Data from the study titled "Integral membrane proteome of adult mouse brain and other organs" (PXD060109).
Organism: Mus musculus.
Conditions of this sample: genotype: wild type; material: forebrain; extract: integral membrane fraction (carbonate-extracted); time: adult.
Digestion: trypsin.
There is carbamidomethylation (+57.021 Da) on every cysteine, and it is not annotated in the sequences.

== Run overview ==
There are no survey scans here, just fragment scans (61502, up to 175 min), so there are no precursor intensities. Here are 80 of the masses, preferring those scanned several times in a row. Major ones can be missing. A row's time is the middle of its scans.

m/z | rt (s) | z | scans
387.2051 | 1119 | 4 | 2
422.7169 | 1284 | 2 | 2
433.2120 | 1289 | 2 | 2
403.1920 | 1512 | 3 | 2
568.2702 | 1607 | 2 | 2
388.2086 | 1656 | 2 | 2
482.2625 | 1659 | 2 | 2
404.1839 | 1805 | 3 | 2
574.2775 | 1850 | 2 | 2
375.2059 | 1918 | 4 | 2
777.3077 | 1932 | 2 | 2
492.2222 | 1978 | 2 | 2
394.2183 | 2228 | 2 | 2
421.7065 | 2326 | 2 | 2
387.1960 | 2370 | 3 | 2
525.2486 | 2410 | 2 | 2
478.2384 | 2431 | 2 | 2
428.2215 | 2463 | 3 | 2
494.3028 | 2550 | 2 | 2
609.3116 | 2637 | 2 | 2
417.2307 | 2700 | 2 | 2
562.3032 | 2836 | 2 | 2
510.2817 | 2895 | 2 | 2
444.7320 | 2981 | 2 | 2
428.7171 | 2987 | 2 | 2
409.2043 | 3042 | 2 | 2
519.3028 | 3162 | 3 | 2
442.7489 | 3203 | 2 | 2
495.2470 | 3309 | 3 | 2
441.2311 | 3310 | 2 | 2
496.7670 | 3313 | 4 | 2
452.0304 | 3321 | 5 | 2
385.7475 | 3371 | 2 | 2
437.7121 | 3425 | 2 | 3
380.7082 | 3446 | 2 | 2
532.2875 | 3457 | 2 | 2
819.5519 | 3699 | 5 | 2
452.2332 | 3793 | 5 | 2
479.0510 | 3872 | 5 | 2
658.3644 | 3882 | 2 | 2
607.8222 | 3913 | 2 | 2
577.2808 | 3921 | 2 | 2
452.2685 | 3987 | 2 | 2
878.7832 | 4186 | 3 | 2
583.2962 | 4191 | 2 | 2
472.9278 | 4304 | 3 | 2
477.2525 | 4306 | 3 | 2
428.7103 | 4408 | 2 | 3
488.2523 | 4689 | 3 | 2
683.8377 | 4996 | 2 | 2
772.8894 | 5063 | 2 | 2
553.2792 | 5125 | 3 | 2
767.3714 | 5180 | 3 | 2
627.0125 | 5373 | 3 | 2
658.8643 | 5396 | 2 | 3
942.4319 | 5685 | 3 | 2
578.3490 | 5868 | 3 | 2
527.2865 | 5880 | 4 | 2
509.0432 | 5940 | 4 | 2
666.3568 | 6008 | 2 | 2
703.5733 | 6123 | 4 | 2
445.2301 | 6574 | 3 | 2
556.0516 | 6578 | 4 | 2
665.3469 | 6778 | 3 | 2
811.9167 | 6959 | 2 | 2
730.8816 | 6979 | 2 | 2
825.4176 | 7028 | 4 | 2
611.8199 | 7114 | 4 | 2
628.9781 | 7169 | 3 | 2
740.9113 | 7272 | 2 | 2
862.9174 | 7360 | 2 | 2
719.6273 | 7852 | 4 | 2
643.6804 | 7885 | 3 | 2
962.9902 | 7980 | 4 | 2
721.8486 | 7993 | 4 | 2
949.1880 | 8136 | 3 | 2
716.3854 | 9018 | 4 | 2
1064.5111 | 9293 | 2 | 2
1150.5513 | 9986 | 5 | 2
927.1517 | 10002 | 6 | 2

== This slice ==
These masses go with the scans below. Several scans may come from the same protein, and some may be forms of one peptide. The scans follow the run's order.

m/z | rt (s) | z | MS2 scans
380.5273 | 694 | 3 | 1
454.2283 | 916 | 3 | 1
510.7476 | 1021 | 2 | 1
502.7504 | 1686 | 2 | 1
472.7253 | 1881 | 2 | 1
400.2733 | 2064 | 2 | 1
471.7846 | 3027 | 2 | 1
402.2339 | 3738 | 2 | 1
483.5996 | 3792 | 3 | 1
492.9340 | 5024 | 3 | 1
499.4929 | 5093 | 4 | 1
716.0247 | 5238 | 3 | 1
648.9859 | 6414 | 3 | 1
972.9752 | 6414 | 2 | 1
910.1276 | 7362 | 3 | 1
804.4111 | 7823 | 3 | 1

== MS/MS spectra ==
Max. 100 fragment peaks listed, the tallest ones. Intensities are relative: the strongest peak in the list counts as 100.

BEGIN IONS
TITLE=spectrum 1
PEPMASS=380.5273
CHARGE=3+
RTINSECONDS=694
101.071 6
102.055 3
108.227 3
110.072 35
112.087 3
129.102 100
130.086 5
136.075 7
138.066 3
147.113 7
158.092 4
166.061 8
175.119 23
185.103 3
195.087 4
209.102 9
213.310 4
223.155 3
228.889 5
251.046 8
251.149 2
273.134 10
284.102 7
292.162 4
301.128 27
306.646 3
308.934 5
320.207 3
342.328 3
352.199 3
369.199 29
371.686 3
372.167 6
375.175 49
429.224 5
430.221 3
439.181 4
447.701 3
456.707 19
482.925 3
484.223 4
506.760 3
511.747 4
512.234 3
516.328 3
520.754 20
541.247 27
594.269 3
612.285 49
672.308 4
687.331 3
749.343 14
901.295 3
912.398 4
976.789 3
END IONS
Match: VKYHAGDGHR, probability 0.99
From: Semaphorin-4A (Sema4a, Q62178)
Annotation: 375.175 [y7^2] | 612.285 [y6] | 110.072 [imm(H)] | 369.199 [y3] | 541.247 [y5] | 301.128 [int YH] | 175.119 [y1] | 520.754 [y9^2] | 456.707 [y8^2] | 749.343 [y7] | 273.134 [int YH-28] | 209.102 [int HA] | 136.075 [imm(Y)] | 372.167 [int YHA] | 429.224 [int KYH] | 158.092 [y1-17] | 912.398 [y8] | 484.223 [y4] | 511.747 [y9-18^2] | 195.087 [int GH] | 306.646 [y6^2] | 447.701 [y8-18^2] | 112.087 [imm(R-17)] | 594.269 [y6-18] | 185.103 [y3^2]

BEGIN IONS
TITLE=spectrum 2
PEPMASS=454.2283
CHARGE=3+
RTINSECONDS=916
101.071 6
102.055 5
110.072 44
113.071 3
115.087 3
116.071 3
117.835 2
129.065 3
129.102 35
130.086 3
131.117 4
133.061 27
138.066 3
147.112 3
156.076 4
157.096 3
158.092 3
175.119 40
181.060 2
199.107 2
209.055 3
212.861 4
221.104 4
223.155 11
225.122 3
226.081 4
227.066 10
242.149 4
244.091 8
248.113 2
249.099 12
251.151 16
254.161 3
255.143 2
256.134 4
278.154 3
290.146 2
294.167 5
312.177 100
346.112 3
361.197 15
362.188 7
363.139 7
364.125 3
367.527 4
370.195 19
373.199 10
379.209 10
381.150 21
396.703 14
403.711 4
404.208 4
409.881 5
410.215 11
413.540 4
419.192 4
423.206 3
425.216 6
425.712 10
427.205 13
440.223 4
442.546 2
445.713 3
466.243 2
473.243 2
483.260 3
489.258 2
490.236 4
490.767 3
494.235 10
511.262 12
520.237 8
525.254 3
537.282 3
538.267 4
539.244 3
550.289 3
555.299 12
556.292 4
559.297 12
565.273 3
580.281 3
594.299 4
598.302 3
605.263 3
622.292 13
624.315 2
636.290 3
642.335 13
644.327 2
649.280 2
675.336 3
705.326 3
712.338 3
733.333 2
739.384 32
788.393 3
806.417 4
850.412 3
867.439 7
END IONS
Match: DQHLQPSKDHR, probability 0.99
From: Semaphorin-4A (Sema4a, Q62178)
Annotation: 312.177 [y2] | 110.072 [imm(H)] | 175.119 [y1] | 739.384 [y6] | 381.150 [b3] | 370.195 [y6^2] | 251.151 [int HL] | 642.335 [y5] | 622.292 [b5] | 427.205 [y3] | 555.299 [y4] | 559.297 [y9^2] | 223.155 [int HL-28] | 379.209 [int QHL] | 373.199 [y9^3] | 227.066 [b2-17] | 494.235 [b4] | 425.712 [y7-17^2] | 244.091 [b2] | 867.439 [y7] | 363.139 [b3-18] | 425.216 [y7-18^2] | 101.071 [imm(Q)] | 294.167 [y2-18] | 226.081 [b2-18] | 538.267 [y4-17] | 242.149 [int LQ] | 594.299 [a5] | 490.767 [y8^2] | 850.412 [y7-17] | 158.092 [y1-17] | 364.125 [b3-17] | 525.254 [b9^2] | 565.273 [int PSKDH] | 550.289 [y9-18^2] | 278.154 [y4^2] | 605.263 [b5-17] | 466.243 [a4] | 624.315 [y5-18]
Apparently also in the isolation window: RPEGASNETERD (3+, m/z 454.21): 254.161 [b2] | 290.146 [y2] | 440.223 [b4] | 511.262 [b5] | 520.237 [y4] | 649.280 [y5] | 712.338 [b7]

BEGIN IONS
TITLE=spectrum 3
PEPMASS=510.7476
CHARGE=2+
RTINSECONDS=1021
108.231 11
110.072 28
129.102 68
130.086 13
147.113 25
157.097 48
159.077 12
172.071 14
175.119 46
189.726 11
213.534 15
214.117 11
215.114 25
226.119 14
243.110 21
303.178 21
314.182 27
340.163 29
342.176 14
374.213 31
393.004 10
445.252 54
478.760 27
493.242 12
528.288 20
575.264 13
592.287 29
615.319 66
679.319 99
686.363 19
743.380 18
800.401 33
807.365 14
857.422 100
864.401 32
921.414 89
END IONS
Match: VGGGASM(ox)AAQR, probability 0.99
From: Semaphorin-4A (Sema4a, Q62178)
Annotation: 857.422 [y10-64] | 679.319 [y6] | 921.414 [y10] | 129.102 [a2] | 615.319 [y6-64] | 445.252 [y4] | 157.097 [b2] | 175.119 [y1] | 800.401 [y9-64] | 864.401 [y9] | 374.213 [y3] | 592.287 [y5] | 340.163 [y6^2] | 314.182 [a5] | 303.178 [y2] | 243.110 [int GGGA] | 528.288 [y5-64] | 743.380 [y8-64] | 342.176 [b5] | 172.071 [int GGG] | 575.264 [y5-17] | 159.077 [int AS] | 214.117 [b3]

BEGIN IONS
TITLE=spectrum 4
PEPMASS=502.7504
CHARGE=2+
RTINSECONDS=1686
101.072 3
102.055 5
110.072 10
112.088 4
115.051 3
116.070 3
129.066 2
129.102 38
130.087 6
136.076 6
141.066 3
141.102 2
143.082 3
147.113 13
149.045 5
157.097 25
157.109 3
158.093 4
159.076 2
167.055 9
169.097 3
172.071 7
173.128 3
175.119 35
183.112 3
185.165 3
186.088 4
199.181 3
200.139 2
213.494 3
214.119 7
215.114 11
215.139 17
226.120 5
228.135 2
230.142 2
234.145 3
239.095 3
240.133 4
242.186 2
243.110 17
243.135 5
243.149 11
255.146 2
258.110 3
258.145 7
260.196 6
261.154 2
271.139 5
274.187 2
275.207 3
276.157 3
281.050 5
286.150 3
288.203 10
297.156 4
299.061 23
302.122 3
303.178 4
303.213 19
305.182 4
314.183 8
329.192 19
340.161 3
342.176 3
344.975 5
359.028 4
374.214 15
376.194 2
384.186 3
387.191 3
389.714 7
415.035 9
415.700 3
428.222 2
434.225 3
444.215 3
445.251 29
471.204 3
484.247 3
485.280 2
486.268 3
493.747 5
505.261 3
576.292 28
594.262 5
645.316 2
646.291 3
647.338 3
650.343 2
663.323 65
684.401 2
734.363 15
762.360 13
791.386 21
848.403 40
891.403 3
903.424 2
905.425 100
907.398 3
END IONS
Relative to scan 3, the neutral mass is about 15.99 Da lighter. The peaks in common include scan 3's b2, b3, b5, y1, y2, y3 and y4. Moved by the same mass: scan 3's y5 to 576.292, y6 to 663.323, y9 to 848.403, y10 to 905.425.
Match: VGGGASMAAQR, probability 0.99
From: Semaphorin-4A (Sema4a, Q62178)
Annotation: 905.425 [y10] | 663.323 [y6] | 848.403 [y9] | 129.102 [a2] | 175.119 [y1] | 445.251 [y4] | 576.292 [y5] | 157.097 [b2] | 791.386 [y8] | 243.110 [int GGGA] | 734.363 [y7] | 374.214 [y3] | 314.183 [a5] | 172.071 [int GGG] | 214.119 [b3] | 271.139 [b4] | 493.747 [p-18^2] | 303.178 [y2] | 186.088 [int GGA] | 112.088 [imm(R-17)] | 158.093 [y1-17] | 115.051 [int GG] | 444.215 [y10-18^2] | 415.700 [y9-18^2] | 286.150 [y2-17] | 157.109 [y1-18] | 141.066 [int AS-18] | 342.176 [b5] | 646.291 [y6-17] | 143.082 [int AA] | 101.072 [imm(Q)] | 387.191 [y8-18^2] | 159.076 [int AS] | 129.066 [int GA] | 645.316 [y6-18] | 428.222 [y4-17]

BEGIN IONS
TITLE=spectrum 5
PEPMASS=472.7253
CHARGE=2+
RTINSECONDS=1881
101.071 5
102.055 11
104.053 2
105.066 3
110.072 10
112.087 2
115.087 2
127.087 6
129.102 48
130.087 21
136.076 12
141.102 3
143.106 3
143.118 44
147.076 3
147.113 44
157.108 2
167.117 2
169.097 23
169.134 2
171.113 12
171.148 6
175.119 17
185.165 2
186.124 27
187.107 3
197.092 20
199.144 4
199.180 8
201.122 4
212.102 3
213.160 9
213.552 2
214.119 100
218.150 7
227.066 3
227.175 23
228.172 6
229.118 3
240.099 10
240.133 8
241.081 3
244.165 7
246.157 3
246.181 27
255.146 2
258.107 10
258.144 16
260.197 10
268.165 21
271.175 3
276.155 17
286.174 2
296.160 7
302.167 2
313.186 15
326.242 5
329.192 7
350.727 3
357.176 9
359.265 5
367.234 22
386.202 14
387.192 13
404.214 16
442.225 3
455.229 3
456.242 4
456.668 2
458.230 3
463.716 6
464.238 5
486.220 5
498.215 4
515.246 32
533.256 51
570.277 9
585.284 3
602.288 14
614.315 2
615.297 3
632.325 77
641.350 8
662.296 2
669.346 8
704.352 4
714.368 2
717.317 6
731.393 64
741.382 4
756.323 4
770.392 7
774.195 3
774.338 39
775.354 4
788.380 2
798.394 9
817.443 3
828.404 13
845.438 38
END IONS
Match: GLGDSGEGPR, probability 0.90
From: Aspartate beta-hydroxylase domain-containing protein 1 (Asphd1, Q2TA57)
Annotation: 143.118 [a2] | 774.338 [y8] | 175.119 [y1] | 602.288 [y6] | 171.113 [b2] | 102.055 [imm(E)] | 329.192 [y3] | 717.317 [y7] | 463.716 [p-18^2] | 756.323 [y8-18] | 458.230 [y4] | 112.087 [imm(R-17)] | 255.146 [y2-17] | 157.108 [y1-18]
Apparently also in the isolation window: VNVVEQEK (2+, m/z 472.76): 147.113 [y1] | 214.119 [b2] | 276.155 [y2] | 313.186 [b3] | 404.214 [y3] | 533.256 [y4] | 632.325 [y5] | 731.393 [y6] | 798.394 [b7] | 845.438 [y7]

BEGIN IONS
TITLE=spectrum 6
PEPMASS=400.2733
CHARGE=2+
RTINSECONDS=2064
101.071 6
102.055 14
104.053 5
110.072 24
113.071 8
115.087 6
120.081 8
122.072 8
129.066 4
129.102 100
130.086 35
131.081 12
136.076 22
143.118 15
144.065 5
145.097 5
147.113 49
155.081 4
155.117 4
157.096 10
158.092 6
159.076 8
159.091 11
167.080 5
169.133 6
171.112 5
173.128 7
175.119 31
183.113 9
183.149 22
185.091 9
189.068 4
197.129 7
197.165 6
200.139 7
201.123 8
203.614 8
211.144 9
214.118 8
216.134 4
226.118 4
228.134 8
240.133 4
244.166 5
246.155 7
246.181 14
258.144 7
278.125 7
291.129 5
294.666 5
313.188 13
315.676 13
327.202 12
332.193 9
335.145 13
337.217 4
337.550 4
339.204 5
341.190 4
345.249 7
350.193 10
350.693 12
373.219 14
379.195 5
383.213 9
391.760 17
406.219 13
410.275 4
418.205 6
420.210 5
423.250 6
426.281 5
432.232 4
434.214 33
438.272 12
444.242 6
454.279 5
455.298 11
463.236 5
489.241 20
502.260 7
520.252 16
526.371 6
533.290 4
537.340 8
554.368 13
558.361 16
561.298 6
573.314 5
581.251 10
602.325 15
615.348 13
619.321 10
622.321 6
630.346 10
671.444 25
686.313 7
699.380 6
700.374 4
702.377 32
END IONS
Match: KLNVVVK, probability 0.98
From: Tissue factor (F3, P20352)
Annotation: 129.102 [y1-18] | 147.113 [y1] | 130.086 [y1-17] | 671.444 [y6] | 391.760 [p-17^2] | 558.361 [y5] | 246.181 [y2] | 554.368 [b5] | 438.272 [b4-17] | 455.298 [b4] | 537.340 [b5-17] | 345.249 [y3] | 526.371 [a5] | 339.204 [b3-17]

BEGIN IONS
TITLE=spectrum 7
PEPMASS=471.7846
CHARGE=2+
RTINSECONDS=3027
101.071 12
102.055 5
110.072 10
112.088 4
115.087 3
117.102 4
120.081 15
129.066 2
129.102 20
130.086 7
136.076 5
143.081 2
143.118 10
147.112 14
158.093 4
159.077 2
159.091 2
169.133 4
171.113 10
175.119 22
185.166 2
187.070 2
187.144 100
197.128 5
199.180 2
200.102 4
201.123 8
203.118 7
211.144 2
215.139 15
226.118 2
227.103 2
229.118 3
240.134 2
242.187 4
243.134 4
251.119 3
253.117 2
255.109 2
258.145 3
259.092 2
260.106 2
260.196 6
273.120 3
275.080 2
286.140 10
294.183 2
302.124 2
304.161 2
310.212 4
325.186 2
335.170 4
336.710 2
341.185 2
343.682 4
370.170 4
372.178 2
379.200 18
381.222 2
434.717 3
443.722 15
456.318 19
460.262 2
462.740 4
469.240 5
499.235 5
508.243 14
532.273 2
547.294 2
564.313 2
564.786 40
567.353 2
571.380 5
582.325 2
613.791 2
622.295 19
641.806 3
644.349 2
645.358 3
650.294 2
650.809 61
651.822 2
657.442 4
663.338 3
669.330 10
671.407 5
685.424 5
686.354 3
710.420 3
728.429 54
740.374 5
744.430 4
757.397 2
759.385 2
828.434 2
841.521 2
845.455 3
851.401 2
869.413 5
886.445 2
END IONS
Match: TLGSQPVLK, probability 0.99
From: Semaphorin-4A (Sema4a, Q62178)
Annotation: 187.144 [a2] | 728.429 [y7] | 129.102 [y1-18] | 456.318 [y4] | 215.139 [b2] | 147.112 [y1] | 101.071 [imm(Q)] | 130.086 [y1-17] | 260.196 [y2] | 469.240 [b5-18] | 671.407 [y6] | 197.128 [b2-18] | 310.212 [int PVL] | 370.170 [int GSQP] | 242.187 [y2-18] | 273.120 [int GSQ] | 710.420 [y7-18] | 258.145 [int LGS] | 240.134 [int LGS-18] | 255.109 [int GSQ-18] | 325.186 [int QPV] | 841.521 [y8] | 341.185 [b4-18] | 567.353 [y5-17]
Apparently also in the isolation window: LGDLEEAPERER (3+, m/z 471.90): 171.113 [b2] | 175.119 [y1] | 286.140 [b3] | 304.161 [y2] | 460.262 [y3] | 686.354 [y5] | 757.397 [y6]

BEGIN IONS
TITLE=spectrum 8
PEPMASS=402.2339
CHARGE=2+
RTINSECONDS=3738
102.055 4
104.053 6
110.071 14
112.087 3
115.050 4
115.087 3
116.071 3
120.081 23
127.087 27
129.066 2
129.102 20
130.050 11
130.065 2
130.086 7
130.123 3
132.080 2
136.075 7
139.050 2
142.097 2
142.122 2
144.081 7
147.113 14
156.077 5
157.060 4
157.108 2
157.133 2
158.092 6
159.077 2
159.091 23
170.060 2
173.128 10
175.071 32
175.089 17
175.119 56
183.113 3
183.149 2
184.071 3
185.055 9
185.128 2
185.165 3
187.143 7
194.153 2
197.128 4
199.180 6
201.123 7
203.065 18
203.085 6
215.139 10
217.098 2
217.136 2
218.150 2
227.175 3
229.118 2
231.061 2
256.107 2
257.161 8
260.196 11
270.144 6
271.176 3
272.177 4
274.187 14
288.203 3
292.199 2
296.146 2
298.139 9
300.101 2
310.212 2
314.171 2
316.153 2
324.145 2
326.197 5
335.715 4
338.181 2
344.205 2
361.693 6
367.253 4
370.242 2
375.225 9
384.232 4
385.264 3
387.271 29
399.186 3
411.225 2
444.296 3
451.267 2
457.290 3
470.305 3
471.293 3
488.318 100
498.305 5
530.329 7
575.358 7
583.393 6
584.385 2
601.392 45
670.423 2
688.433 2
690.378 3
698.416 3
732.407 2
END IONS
Match: DSLTLVR, probability 0.95
From: Tissue factor (F3, P20352)
Annotation: 488.318 [y4] | 175.119 [y1] | 175.071 [a2] | 387.271 [y3] | 203.065 [b2] | 274.187 [y2] | 215.139 [int LT] | 173.128 [int SL-28] | 185.055 [b2-18] | 298.139 [b3-18] | 257.161 [y2-17] | 187.143 [int LT-28] | 201.123 [int SL] | 158.092 [y1-17] | 583.393 [y5-18] | 335.715 [y6-18^2] | 197.128 [int LT-18] | 183.113 [int SL-18] | 470.305 [y4-18] | 112.087 [imm(R-17)] | 471.293 [y4-17] | 399.186 [b4-18] | 292.199 [y5-18^2] | 370.242 [y3-17] | 670.423 [y6-18] | 316.153 [b3] | 157.108 [y1-18] | 688.433 [y6]

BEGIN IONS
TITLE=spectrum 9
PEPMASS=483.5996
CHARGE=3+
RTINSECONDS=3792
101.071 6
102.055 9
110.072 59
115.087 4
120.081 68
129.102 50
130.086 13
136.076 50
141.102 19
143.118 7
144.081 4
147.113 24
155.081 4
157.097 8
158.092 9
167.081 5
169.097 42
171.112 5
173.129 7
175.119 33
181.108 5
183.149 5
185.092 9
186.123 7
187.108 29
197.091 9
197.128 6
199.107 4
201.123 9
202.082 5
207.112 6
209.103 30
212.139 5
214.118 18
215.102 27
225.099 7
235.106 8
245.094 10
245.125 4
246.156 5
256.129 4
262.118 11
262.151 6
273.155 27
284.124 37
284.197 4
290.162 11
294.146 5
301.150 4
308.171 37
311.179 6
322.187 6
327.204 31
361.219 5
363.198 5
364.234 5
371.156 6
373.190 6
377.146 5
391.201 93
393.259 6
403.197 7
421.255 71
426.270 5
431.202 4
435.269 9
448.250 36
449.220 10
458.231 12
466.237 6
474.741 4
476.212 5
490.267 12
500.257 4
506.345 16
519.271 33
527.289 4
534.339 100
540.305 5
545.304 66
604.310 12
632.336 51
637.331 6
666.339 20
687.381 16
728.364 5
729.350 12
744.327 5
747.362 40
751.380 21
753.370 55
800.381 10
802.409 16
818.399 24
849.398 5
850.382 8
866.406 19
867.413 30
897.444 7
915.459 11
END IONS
Match: HAVLLPADSPSVSR, probability 0.99
From: Semaphorin-4A (Sema4a, Q62178)
Annotation: 534.339 [b5] | 421.255 [b4] | 545.304 [y5] | 110.072 [imm(H)] | 632.336 [y6] | 747.362 [y7] | 308.171 [b3] | 284.124 [int PAD] | 448.250 [y4] | 175.119 [y1] | 209.103 [b2] | 273.155 [y5^2] | 818.399 [y8] | 506.345 [a5] | 458.231 [y9^2] | 729.350 [y7-18] | 290.162 [b3-18] | 915.459 [y9] | 800.381 [y8-18] | 449.220 [y9-18^2] | 158.092 [y1-17] | 897.444 [y9-18] | 262.151 [y2] | 393.259 [a4] | 371.156 [int PADS] | 181.108 [a2] | 361.219 [y3] | 527.289 [y5-18] | 284.197 [int AVL] | 245.125 [y2-17]

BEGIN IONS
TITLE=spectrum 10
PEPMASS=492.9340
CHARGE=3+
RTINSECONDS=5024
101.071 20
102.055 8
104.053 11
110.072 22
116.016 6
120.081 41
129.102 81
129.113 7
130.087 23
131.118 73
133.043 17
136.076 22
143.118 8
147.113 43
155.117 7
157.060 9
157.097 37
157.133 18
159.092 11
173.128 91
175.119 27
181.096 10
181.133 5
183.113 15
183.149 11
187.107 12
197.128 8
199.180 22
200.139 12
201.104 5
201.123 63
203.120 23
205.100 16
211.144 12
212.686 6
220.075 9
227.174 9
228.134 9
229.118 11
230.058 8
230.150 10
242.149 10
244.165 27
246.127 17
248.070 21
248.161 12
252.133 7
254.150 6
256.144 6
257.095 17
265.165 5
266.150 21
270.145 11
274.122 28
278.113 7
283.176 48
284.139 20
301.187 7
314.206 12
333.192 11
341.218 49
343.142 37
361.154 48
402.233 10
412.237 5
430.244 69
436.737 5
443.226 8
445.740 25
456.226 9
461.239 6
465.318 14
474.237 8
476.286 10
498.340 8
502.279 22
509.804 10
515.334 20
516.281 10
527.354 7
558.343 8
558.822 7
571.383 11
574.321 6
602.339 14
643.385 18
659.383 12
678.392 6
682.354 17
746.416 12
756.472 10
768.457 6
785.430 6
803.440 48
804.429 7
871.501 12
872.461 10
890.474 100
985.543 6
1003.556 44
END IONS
Match: LCSLLSGSTKPWK, probability 0.99
From: Semaphorin-4A (Sema4a, Q62178)
Annotation: 890.474 [y8] | 129.102 [y1-18] | 430.244 [y3] | 361.154 [b3] | 803.440 [y7] | 1003.556 [y9] | 147.113 [y1] | 343.142 [b3-18] | 274.122 [b2] | 445.740 [y8^2] | 130.087 [y1-17] | 502.279 [y9^2] | 682.354 [y12^2] | 246.127 [a2] | 133.043 [imm(C(cam))] | 602.339 [y11^2] | 314.206 [int SLL] | 659.383 [y5] | 746.416 [y6] | 159.092 [imm(W)] | 333.192 [y2] | 872.461 [y8-18] | 456.226 [b4-18] | 474.237 [b4] | 558.343 [y4] | 558.822 [y10^2] | 985.543 [y9-18] | 785.430 [y7-18] | 412.237 [y3-18] | 436.737 [y8-18^2]

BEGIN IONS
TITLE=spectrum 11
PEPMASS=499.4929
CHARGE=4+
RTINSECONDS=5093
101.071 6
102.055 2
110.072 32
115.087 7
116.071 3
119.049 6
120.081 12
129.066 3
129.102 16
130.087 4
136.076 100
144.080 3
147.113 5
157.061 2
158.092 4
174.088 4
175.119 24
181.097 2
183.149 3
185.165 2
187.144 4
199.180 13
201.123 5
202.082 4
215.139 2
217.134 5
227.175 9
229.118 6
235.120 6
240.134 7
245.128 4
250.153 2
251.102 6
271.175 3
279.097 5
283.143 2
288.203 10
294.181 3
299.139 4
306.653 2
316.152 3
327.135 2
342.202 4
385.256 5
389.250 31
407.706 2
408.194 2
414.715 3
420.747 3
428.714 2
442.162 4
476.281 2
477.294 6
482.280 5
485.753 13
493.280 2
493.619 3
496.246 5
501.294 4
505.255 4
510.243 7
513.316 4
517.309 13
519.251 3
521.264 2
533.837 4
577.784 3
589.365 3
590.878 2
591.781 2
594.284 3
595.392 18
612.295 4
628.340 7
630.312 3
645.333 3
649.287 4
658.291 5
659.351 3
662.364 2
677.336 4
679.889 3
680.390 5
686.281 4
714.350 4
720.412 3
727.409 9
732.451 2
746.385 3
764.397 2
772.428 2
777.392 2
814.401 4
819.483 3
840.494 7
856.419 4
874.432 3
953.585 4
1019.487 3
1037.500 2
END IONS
Match: EKEKDPFYYDYQTLR, probability 0.99
From: FXYD domain-containing ion transport regulator 6 (Fxyd6, Q9D164)
Annotation: 136.076 [imm(Y)] | 389.250 [y3] | 175.119 [y1] | 517.309 [y4] | 120.081 [imm(F)] | 288.203 [y2] | 240.134 [b2-18] | 510.243 [b8-18^2] | 251.102 [int YD-28] | 101.071 [imm(Q)] | 279.097 [int YD] | 658.291 [b10^2] | 217.134 [int PF-28] | 245.128 [int PF] | 856.419 [b7-18] | 187.144 [int TL-28] | 612.295 [b5-18] | 158.092 [y1-17] | 686.281 [int PFYYD] | 299.139 [int YY-28] | 442.162 [int YYD] | 649.287 [b10-18^2] | 519.251 [b8^2] | 271.175 [y2-17] | 1019.487 [b8-18] | 874.432 [b7] | 630.312 [b5] | 102.055 [a1] | 1037.500 [b8] | 777.392 [y6-18] | 408.194 [int PFY] | 250.153 [y4-18^2] | 306.653 [b5-18^2] | 662.364 [y5-18] | 215.139 [int TL] | 327.135 [int YY] | 428.714 [b7-18^2] | 591.781 [b9-18^2]
Apparently also in the isolation window: NSDLLLLVDTHKK (3+, m/z 499.29): 147.113 [y1] | 202.082 [b2] | 513.316 [y4] | 628.340 [y5] | 727.409 [y6] | 840.494 [y7]

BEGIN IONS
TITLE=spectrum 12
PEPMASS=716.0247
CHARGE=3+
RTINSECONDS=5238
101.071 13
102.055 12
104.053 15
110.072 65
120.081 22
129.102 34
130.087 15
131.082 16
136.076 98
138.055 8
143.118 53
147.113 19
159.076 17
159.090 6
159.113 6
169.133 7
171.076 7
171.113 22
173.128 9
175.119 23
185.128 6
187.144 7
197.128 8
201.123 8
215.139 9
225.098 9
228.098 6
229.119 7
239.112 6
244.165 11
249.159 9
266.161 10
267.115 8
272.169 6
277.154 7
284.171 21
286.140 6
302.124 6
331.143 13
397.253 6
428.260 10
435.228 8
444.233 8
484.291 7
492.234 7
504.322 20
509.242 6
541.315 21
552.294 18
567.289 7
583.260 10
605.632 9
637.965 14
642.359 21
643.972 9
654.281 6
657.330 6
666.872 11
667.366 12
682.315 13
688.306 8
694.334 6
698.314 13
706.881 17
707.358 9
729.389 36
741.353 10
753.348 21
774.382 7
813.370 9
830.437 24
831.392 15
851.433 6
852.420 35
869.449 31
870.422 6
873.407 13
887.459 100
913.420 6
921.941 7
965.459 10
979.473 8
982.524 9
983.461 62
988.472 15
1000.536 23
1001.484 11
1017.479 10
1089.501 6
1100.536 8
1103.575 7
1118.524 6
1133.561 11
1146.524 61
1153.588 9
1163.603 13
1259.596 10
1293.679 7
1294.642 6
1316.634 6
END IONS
Match: GLDGSSHVVMYLGTSTGSLHK, probability 0.99
From: Semaphorin-4A (Sema4a, Q62178)
Annotation: 887.459 [y9] | 136.076 [imm(Y)] | 110.072 [imm(H)] | 983.461 [b10] | 1146.524 [b11] | 143.118 [a2] | 729.389 [y7] | 852.420 [b9] | 129.102 [y1-18] | 869.449 [y9-18] | 830.437 [y8] | 1000.536 [y10] | 171.113 [b2] | 284.171 [y2] | 642.359 [y6] | 541.315 [y5] | 753.348 [b8] | 147.113 [y1] | 159.076 [int GT] | 131.082 [int GT-28] | 130.087 [y1-17] | 104.053 [imm(M)] | 988.472 [y19^2] | 1163.603 [y11] | 1259.596 [b12] | 266.161 [y2-18] | 965.459 [b10-18] | 249.159 [int YL-28] | 982.524 [y10-18] | 225.098 [int SH] | 173.128 [int SL-28] | 444.233 [y9^2] | 435.228 [y9-18^2] | 979.473 [y19-18^2] | 201.123 [int SL] | 229.119 [int LD] | 492.234 [b10^2] | 484.291 [y4] | 277.154 [int YL] | 870.422 [y9-17] | 286.140 [b3] | 1294.642 [y12] | 1316.634 [b13] | 397.253 [y3] | 1118.524 [a11] | 654.281 [b7]

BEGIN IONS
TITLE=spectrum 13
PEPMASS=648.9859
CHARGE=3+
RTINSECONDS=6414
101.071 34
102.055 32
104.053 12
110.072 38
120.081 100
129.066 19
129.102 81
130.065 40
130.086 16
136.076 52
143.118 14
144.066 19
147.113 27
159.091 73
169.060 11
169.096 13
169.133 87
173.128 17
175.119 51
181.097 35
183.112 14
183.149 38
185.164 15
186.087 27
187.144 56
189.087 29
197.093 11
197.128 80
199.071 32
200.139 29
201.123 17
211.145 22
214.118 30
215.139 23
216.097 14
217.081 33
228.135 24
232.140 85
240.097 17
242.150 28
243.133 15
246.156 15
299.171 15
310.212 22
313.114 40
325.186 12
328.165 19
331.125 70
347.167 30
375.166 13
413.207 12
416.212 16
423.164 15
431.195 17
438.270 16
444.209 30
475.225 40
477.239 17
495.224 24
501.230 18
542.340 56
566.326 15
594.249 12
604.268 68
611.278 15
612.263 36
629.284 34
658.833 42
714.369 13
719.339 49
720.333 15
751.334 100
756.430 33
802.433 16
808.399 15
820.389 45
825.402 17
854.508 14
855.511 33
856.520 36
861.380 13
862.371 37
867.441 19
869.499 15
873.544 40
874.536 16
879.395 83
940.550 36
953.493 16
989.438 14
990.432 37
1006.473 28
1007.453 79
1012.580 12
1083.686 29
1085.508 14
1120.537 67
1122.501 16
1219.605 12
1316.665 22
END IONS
Match: DTNLGQPVIQQFEQDGR, probability 0.99
From: Tissue factor (F3, P20352)
Annotation: 120.081 [imm(F)] | 751.334 [y6] | 169.133 [int PV-28] | 232.140 [y2] | 879.395 [y7] | 197.128 [int PV] | 1007.453 [y8] | 331.125 [b3] | 604.268 [y5] | 1120.537 [y9] | 175.119 [y1] | 658.833 [y11^2] | 313.114 [b3-18] | 475.225 [y4] | 862.371 [y7-17] | 990.432 [y8-17] | 612.263 [b6-17] | 101.071 [imm(Q)] | 629.284 [b6] | 217.081 [b2] | 199.071 [b2-18] | 102.055 [imm(E)] | 444.209 [b4] | 347.167 [y3] | 189.087 [a2] | 200.139 [int NL-28] | 242.150 [int IQ] | 186.087 [int GQ] | 495.224 [y8-18^2] | 228.135 [int NL] | 310.212 [int PVI] | 1316.665 [y11] | 501.230 [b5] | 825.402 [b8] | 431.195 [y7-18^2] | 416.212 [a4] | 438.270 [int QPVI] | 611.278 [b6-18] | 299.171 [int LGQ] | 566.326 [int PVIQQ] | 216.097 [int TN] | 989.438 [y8-18] | 861.380 [y7-18] | 1219.605 [y10] | 325.186 [int QPV]

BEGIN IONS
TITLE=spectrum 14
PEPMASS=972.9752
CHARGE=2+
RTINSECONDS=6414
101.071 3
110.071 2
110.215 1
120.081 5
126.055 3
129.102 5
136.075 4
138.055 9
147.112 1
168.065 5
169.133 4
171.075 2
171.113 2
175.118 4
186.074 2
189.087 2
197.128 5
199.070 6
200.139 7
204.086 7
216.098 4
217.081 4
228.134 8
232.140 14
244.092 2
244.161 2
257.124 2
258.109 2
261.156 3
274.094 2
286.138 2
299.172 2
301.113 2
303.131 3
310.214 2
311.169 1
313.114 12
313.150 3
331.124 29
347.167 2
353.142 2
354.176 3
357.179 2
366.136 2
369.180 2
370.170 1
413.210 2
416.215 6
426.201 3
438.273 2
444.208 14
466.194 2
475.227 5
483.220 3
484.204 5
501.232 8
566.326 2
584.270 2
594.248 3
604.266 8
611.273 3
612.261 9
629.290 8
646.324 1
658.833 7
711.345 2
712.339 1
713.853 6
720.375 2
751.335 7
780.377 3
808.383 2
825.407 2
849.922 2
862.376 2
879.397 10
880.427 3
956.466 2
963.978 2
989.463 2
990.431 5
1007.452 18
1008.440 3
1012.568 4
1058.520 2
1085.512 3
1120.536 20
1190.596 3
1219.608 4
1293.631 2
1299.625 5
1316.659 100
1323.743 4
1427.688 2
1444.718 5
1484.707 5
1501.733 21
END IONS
Same neutral mass as scan 13, in a different charge state and at about the same time. The peaks in common include that scan's y5, y6, y7, y8, y9, y10, y11 and y11^2.
Match: DTNLGQPVIQQFEQDGR, probability 0.99
From: Tissue factor (F3, P20352)
Annotation: 1316.659 [y11] | 331.124 [b3] | 1501.733 [y13] | 1120.536 [y9] | 1007.452 [y8] | 444.208 [b4] | 232.140 [y2] | 313.114 [b3-18] | 879.397 [y7] | 612.261 [b6-17] | 604.266 [y5] | 228.134 [int NL] | 629.290 [b6] | 501.232 [b5] | 658.833 [y11^2] | 200.139 [int NL-28] | 751.335 [y6] | 416.215 [a4] | 713.853 [y12-18^2] | 199.070 [b2-18] | 197.128 [int PV] | 990.431 [y8-17] | 484.204 [b5-17] | 1444.718 [y12] | 1484.707 [y13-17] | 475.227 [y4] | 120.081 [imm(F)] | 1299.625 [y11-17] | 1219.608 [y10] | 217.081 [b2] | 175.118 [y1] | 169.133 [int PV-28] | 216.098 [int TN] | 101.071 [imm(Q)] | 611.273 [b6-18] | 426.201 [b4-18] | 483.220 [b5-18] | 303.131 [a3] | 301.113 [int QDG] | 347.167 [y3] | 566.326 [int PVIQQ] | 862.376 [y7-17] | 310.214 [int PVI] | 825.407 [b8] | 244.092 [int QD] | 413.210 [int NLGQ] | 1427.688 [y12-17] | 299.172 [int LGQ] | 189.087 [a2] | 438.273 [int QPVI] | 808.383 [b8-17] | 171.113 [int LG] | 258.109 [int EQ] | 257.124 [int QQ]

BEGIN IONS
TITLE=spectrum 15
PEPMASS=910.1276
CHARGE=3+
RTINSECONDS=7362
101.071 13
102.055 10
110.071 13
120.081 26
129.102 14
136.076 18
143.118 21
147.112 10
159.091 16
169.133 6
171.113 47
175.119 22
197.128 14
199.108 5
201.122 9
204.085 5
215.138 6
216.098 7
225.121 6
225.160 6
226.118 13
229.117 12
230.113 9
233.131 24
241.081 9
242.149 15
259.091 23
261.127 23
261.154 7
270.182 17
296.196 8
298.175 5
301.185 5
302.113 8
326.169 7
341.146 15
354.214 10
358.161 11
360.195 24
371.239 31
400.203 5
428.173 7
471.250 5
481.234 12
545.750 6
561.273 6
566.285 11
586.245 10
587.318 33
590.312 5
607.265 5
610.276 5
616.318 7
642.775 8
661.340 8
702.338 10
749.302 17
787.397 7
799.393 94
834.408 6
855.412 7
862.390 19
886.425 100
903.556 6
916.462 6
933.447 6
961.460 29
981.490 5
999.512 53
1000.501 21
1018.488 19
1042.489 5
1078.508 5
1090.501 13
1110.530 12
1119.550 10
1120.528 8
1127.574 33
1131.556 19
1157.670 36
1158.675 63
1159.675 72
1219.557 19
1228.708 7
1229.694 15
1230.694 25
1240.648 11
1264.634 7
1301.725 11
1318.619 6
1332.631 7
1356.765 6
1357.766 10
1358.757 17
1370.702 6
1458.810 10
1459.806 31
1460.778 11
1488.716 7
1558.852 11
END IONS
Match: AVVPQDSSAYLVEEIQLSPDSEPVR, probability 0.99
From: Semaphorin-4A (Sema4a, Q62178)
Annotation: 886.425 [y8] | 799.393 [y7] | 999.512 [y9] | 171.113 [b2] | 1127.574 [y10] | 587.318 [y5] | 371.239 [y3] | 175.119 [y1] | 143.118 [a2] | 1131.556 [b11] | 1018.488 [b10] | 136.076 [imm(Y)] | 270.182 [b3] | 341.146 [int PQD] | 101.071 [imm(Q)] | 1110.530 [y10-17] | 1240.648 [y11] | 358.161 [int VEE] | 702.338 [y6] | 102.055 [imm(E)] | 586.245 [int PQDSSA] | 354.214 [y3-17] | 296.196 [int VVP] | 1488.716 [b14] | 855.412 [b9] | 326.169 [int EPV] | 400.203 [y7^2] | 981.490 [y9-18] | 298.175 [int LSP]

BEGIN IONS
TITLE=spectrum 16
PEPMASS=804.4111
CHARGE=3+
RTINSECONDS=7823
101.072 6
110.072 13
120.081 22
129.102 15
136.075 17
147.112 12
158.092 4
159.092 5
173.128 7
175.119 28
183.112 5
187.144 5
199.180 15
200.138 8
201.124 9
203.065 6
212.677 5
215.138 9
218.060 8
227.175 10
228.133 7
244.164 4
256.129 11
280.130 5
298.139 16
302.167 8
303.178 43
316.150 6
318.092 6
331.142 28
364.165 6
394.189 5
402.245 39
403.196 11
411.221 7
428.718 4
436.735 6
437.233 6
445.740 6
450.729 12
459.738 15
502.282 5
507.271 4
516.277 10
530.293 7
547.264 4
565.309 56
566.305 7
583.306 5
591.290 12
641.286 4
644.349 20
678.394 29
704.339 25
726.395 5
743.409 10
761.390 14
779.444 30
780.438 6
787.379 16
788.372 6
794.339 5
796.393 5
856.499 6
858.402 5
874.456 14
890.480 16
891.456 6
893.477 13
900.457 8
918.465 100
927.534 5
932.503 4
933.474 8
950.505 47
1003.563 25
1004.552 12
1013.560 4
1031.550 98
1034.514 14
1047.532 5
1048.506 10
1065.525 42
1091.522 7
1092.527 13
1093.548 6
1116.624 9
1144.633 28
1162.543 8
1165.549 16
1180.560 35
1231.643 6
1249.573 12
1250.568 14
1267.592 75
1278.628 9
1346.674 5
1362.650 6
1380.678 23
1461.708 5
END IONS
Match: GLRDFDTLLLSDDGNTLYVGAR, probability 0.99
From: Semaphorin-4A (Sema4a, Q62178)
Annotation: 918.465 [b8] | 1031.550 [b9] | 1267.592 [y12] | 565.309 [y5] | 950.505 [y9] | 303.178 [y3] | 1065.525 [y10] | 402.245 [y4] | 1180.560 [y11] | 779.444 [y7] | 678.394 [y6] | 175.119 [y1] | 1144.633 [b10] | 1003.563 [a9] | 704.339 [b6] | 1380.678 [y13] | 120.081 [imm(F)] | 136.075 [imm(Y)] | 787.379 [b7-18] | 298.139 [int LSD-18] | 199.180 [int LL-28] | 459.738 [b8^2] | 1250.568 [y12-17] | 893.477 [y8] | 1249.573 [y12-18] | 450.729 [b8-18^2] | 403.196 [b7^2] | 1048.506 [y10-17] | 227.175 [int LL] | 516.277 [b9^2] | 215.138 [int TL] | 201.124 [int LS] | 933.474 [y9-17] | 1162.543 [y11-18] | 900.457 [b8-18] | 173.128 [int LS-28] | 228.133 [int VGA] | 316.150 [int LSD] | 1362.650 [y13-18] | 318.092 [int SDD] | 203.065 [int SD] | 187.144 [int TL-28] | 1461.708 [b13] | 1047.532 [y10-18] | 394.189 [b7-18^2] | 183.112 [int LS-18] | 507.271 [b9-18^2] | 932.503 [y9-18] | 158.092 [y1-17]

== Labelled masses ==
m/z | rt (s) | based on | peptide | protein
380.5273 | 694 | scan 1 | VKYHAGDGHR | Sema4a
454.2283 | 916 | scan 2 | DQHLQPSKDHR | Sema4a
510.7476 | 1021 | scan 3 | VGGGASM(ox)AAQR | Sema4a
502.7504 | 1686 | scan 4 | VGGGASMAAQR | Sema4a
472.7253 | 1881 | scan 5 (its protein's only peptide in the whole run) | GLGDSGEGPR | Asphd1 (rests on one peptide)
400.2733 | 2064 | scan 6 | KLNVVVK | F3
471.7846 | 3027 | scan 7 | TLGSQPVLK | Sema4a
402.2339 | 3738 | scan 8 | DSLTLVR | F3
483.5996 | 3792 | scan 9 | HAVLLPADSPSVSR | Sema4a
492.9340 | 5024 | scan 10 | LCSLLSGSTKPWK | Sema4a
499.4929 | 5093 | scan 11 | EKEKDPFYYDYQTLR | Fxyd6
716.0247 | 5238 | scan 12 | GLDGSSHVVMYLGTSTGSLHK | Sema4a
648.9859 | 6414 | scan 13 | DTNLGQPVIQQFEQDGR | F3
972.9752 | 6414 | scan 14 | DTNLGQPVIQQFEQDGR | F3
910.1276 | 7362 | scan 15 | AVVPQDSSAYLVEEIQLSPDSEPVR | Sema4a
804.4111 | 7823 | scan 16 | GLRDFDTLLLSDDGNTLYVGAR | Sema4a

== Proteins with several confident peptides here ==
- Scans 1, 2, 3, 4, 7, 9, 10, 12, 15 and 16: 9 peptides of Semaphorin-4A (Sema4a, Q62178). These scans cover residues 42-51, 60-81, 211-219, 306-319, 425-470, 522-534, 667-677 and 732-742 of its 760 residues.
- Scans 6, 8, 13 and 14: 3 peptides of Tissue factor (F3, P20352). These scans cover residues 137-167 of its 294 residues.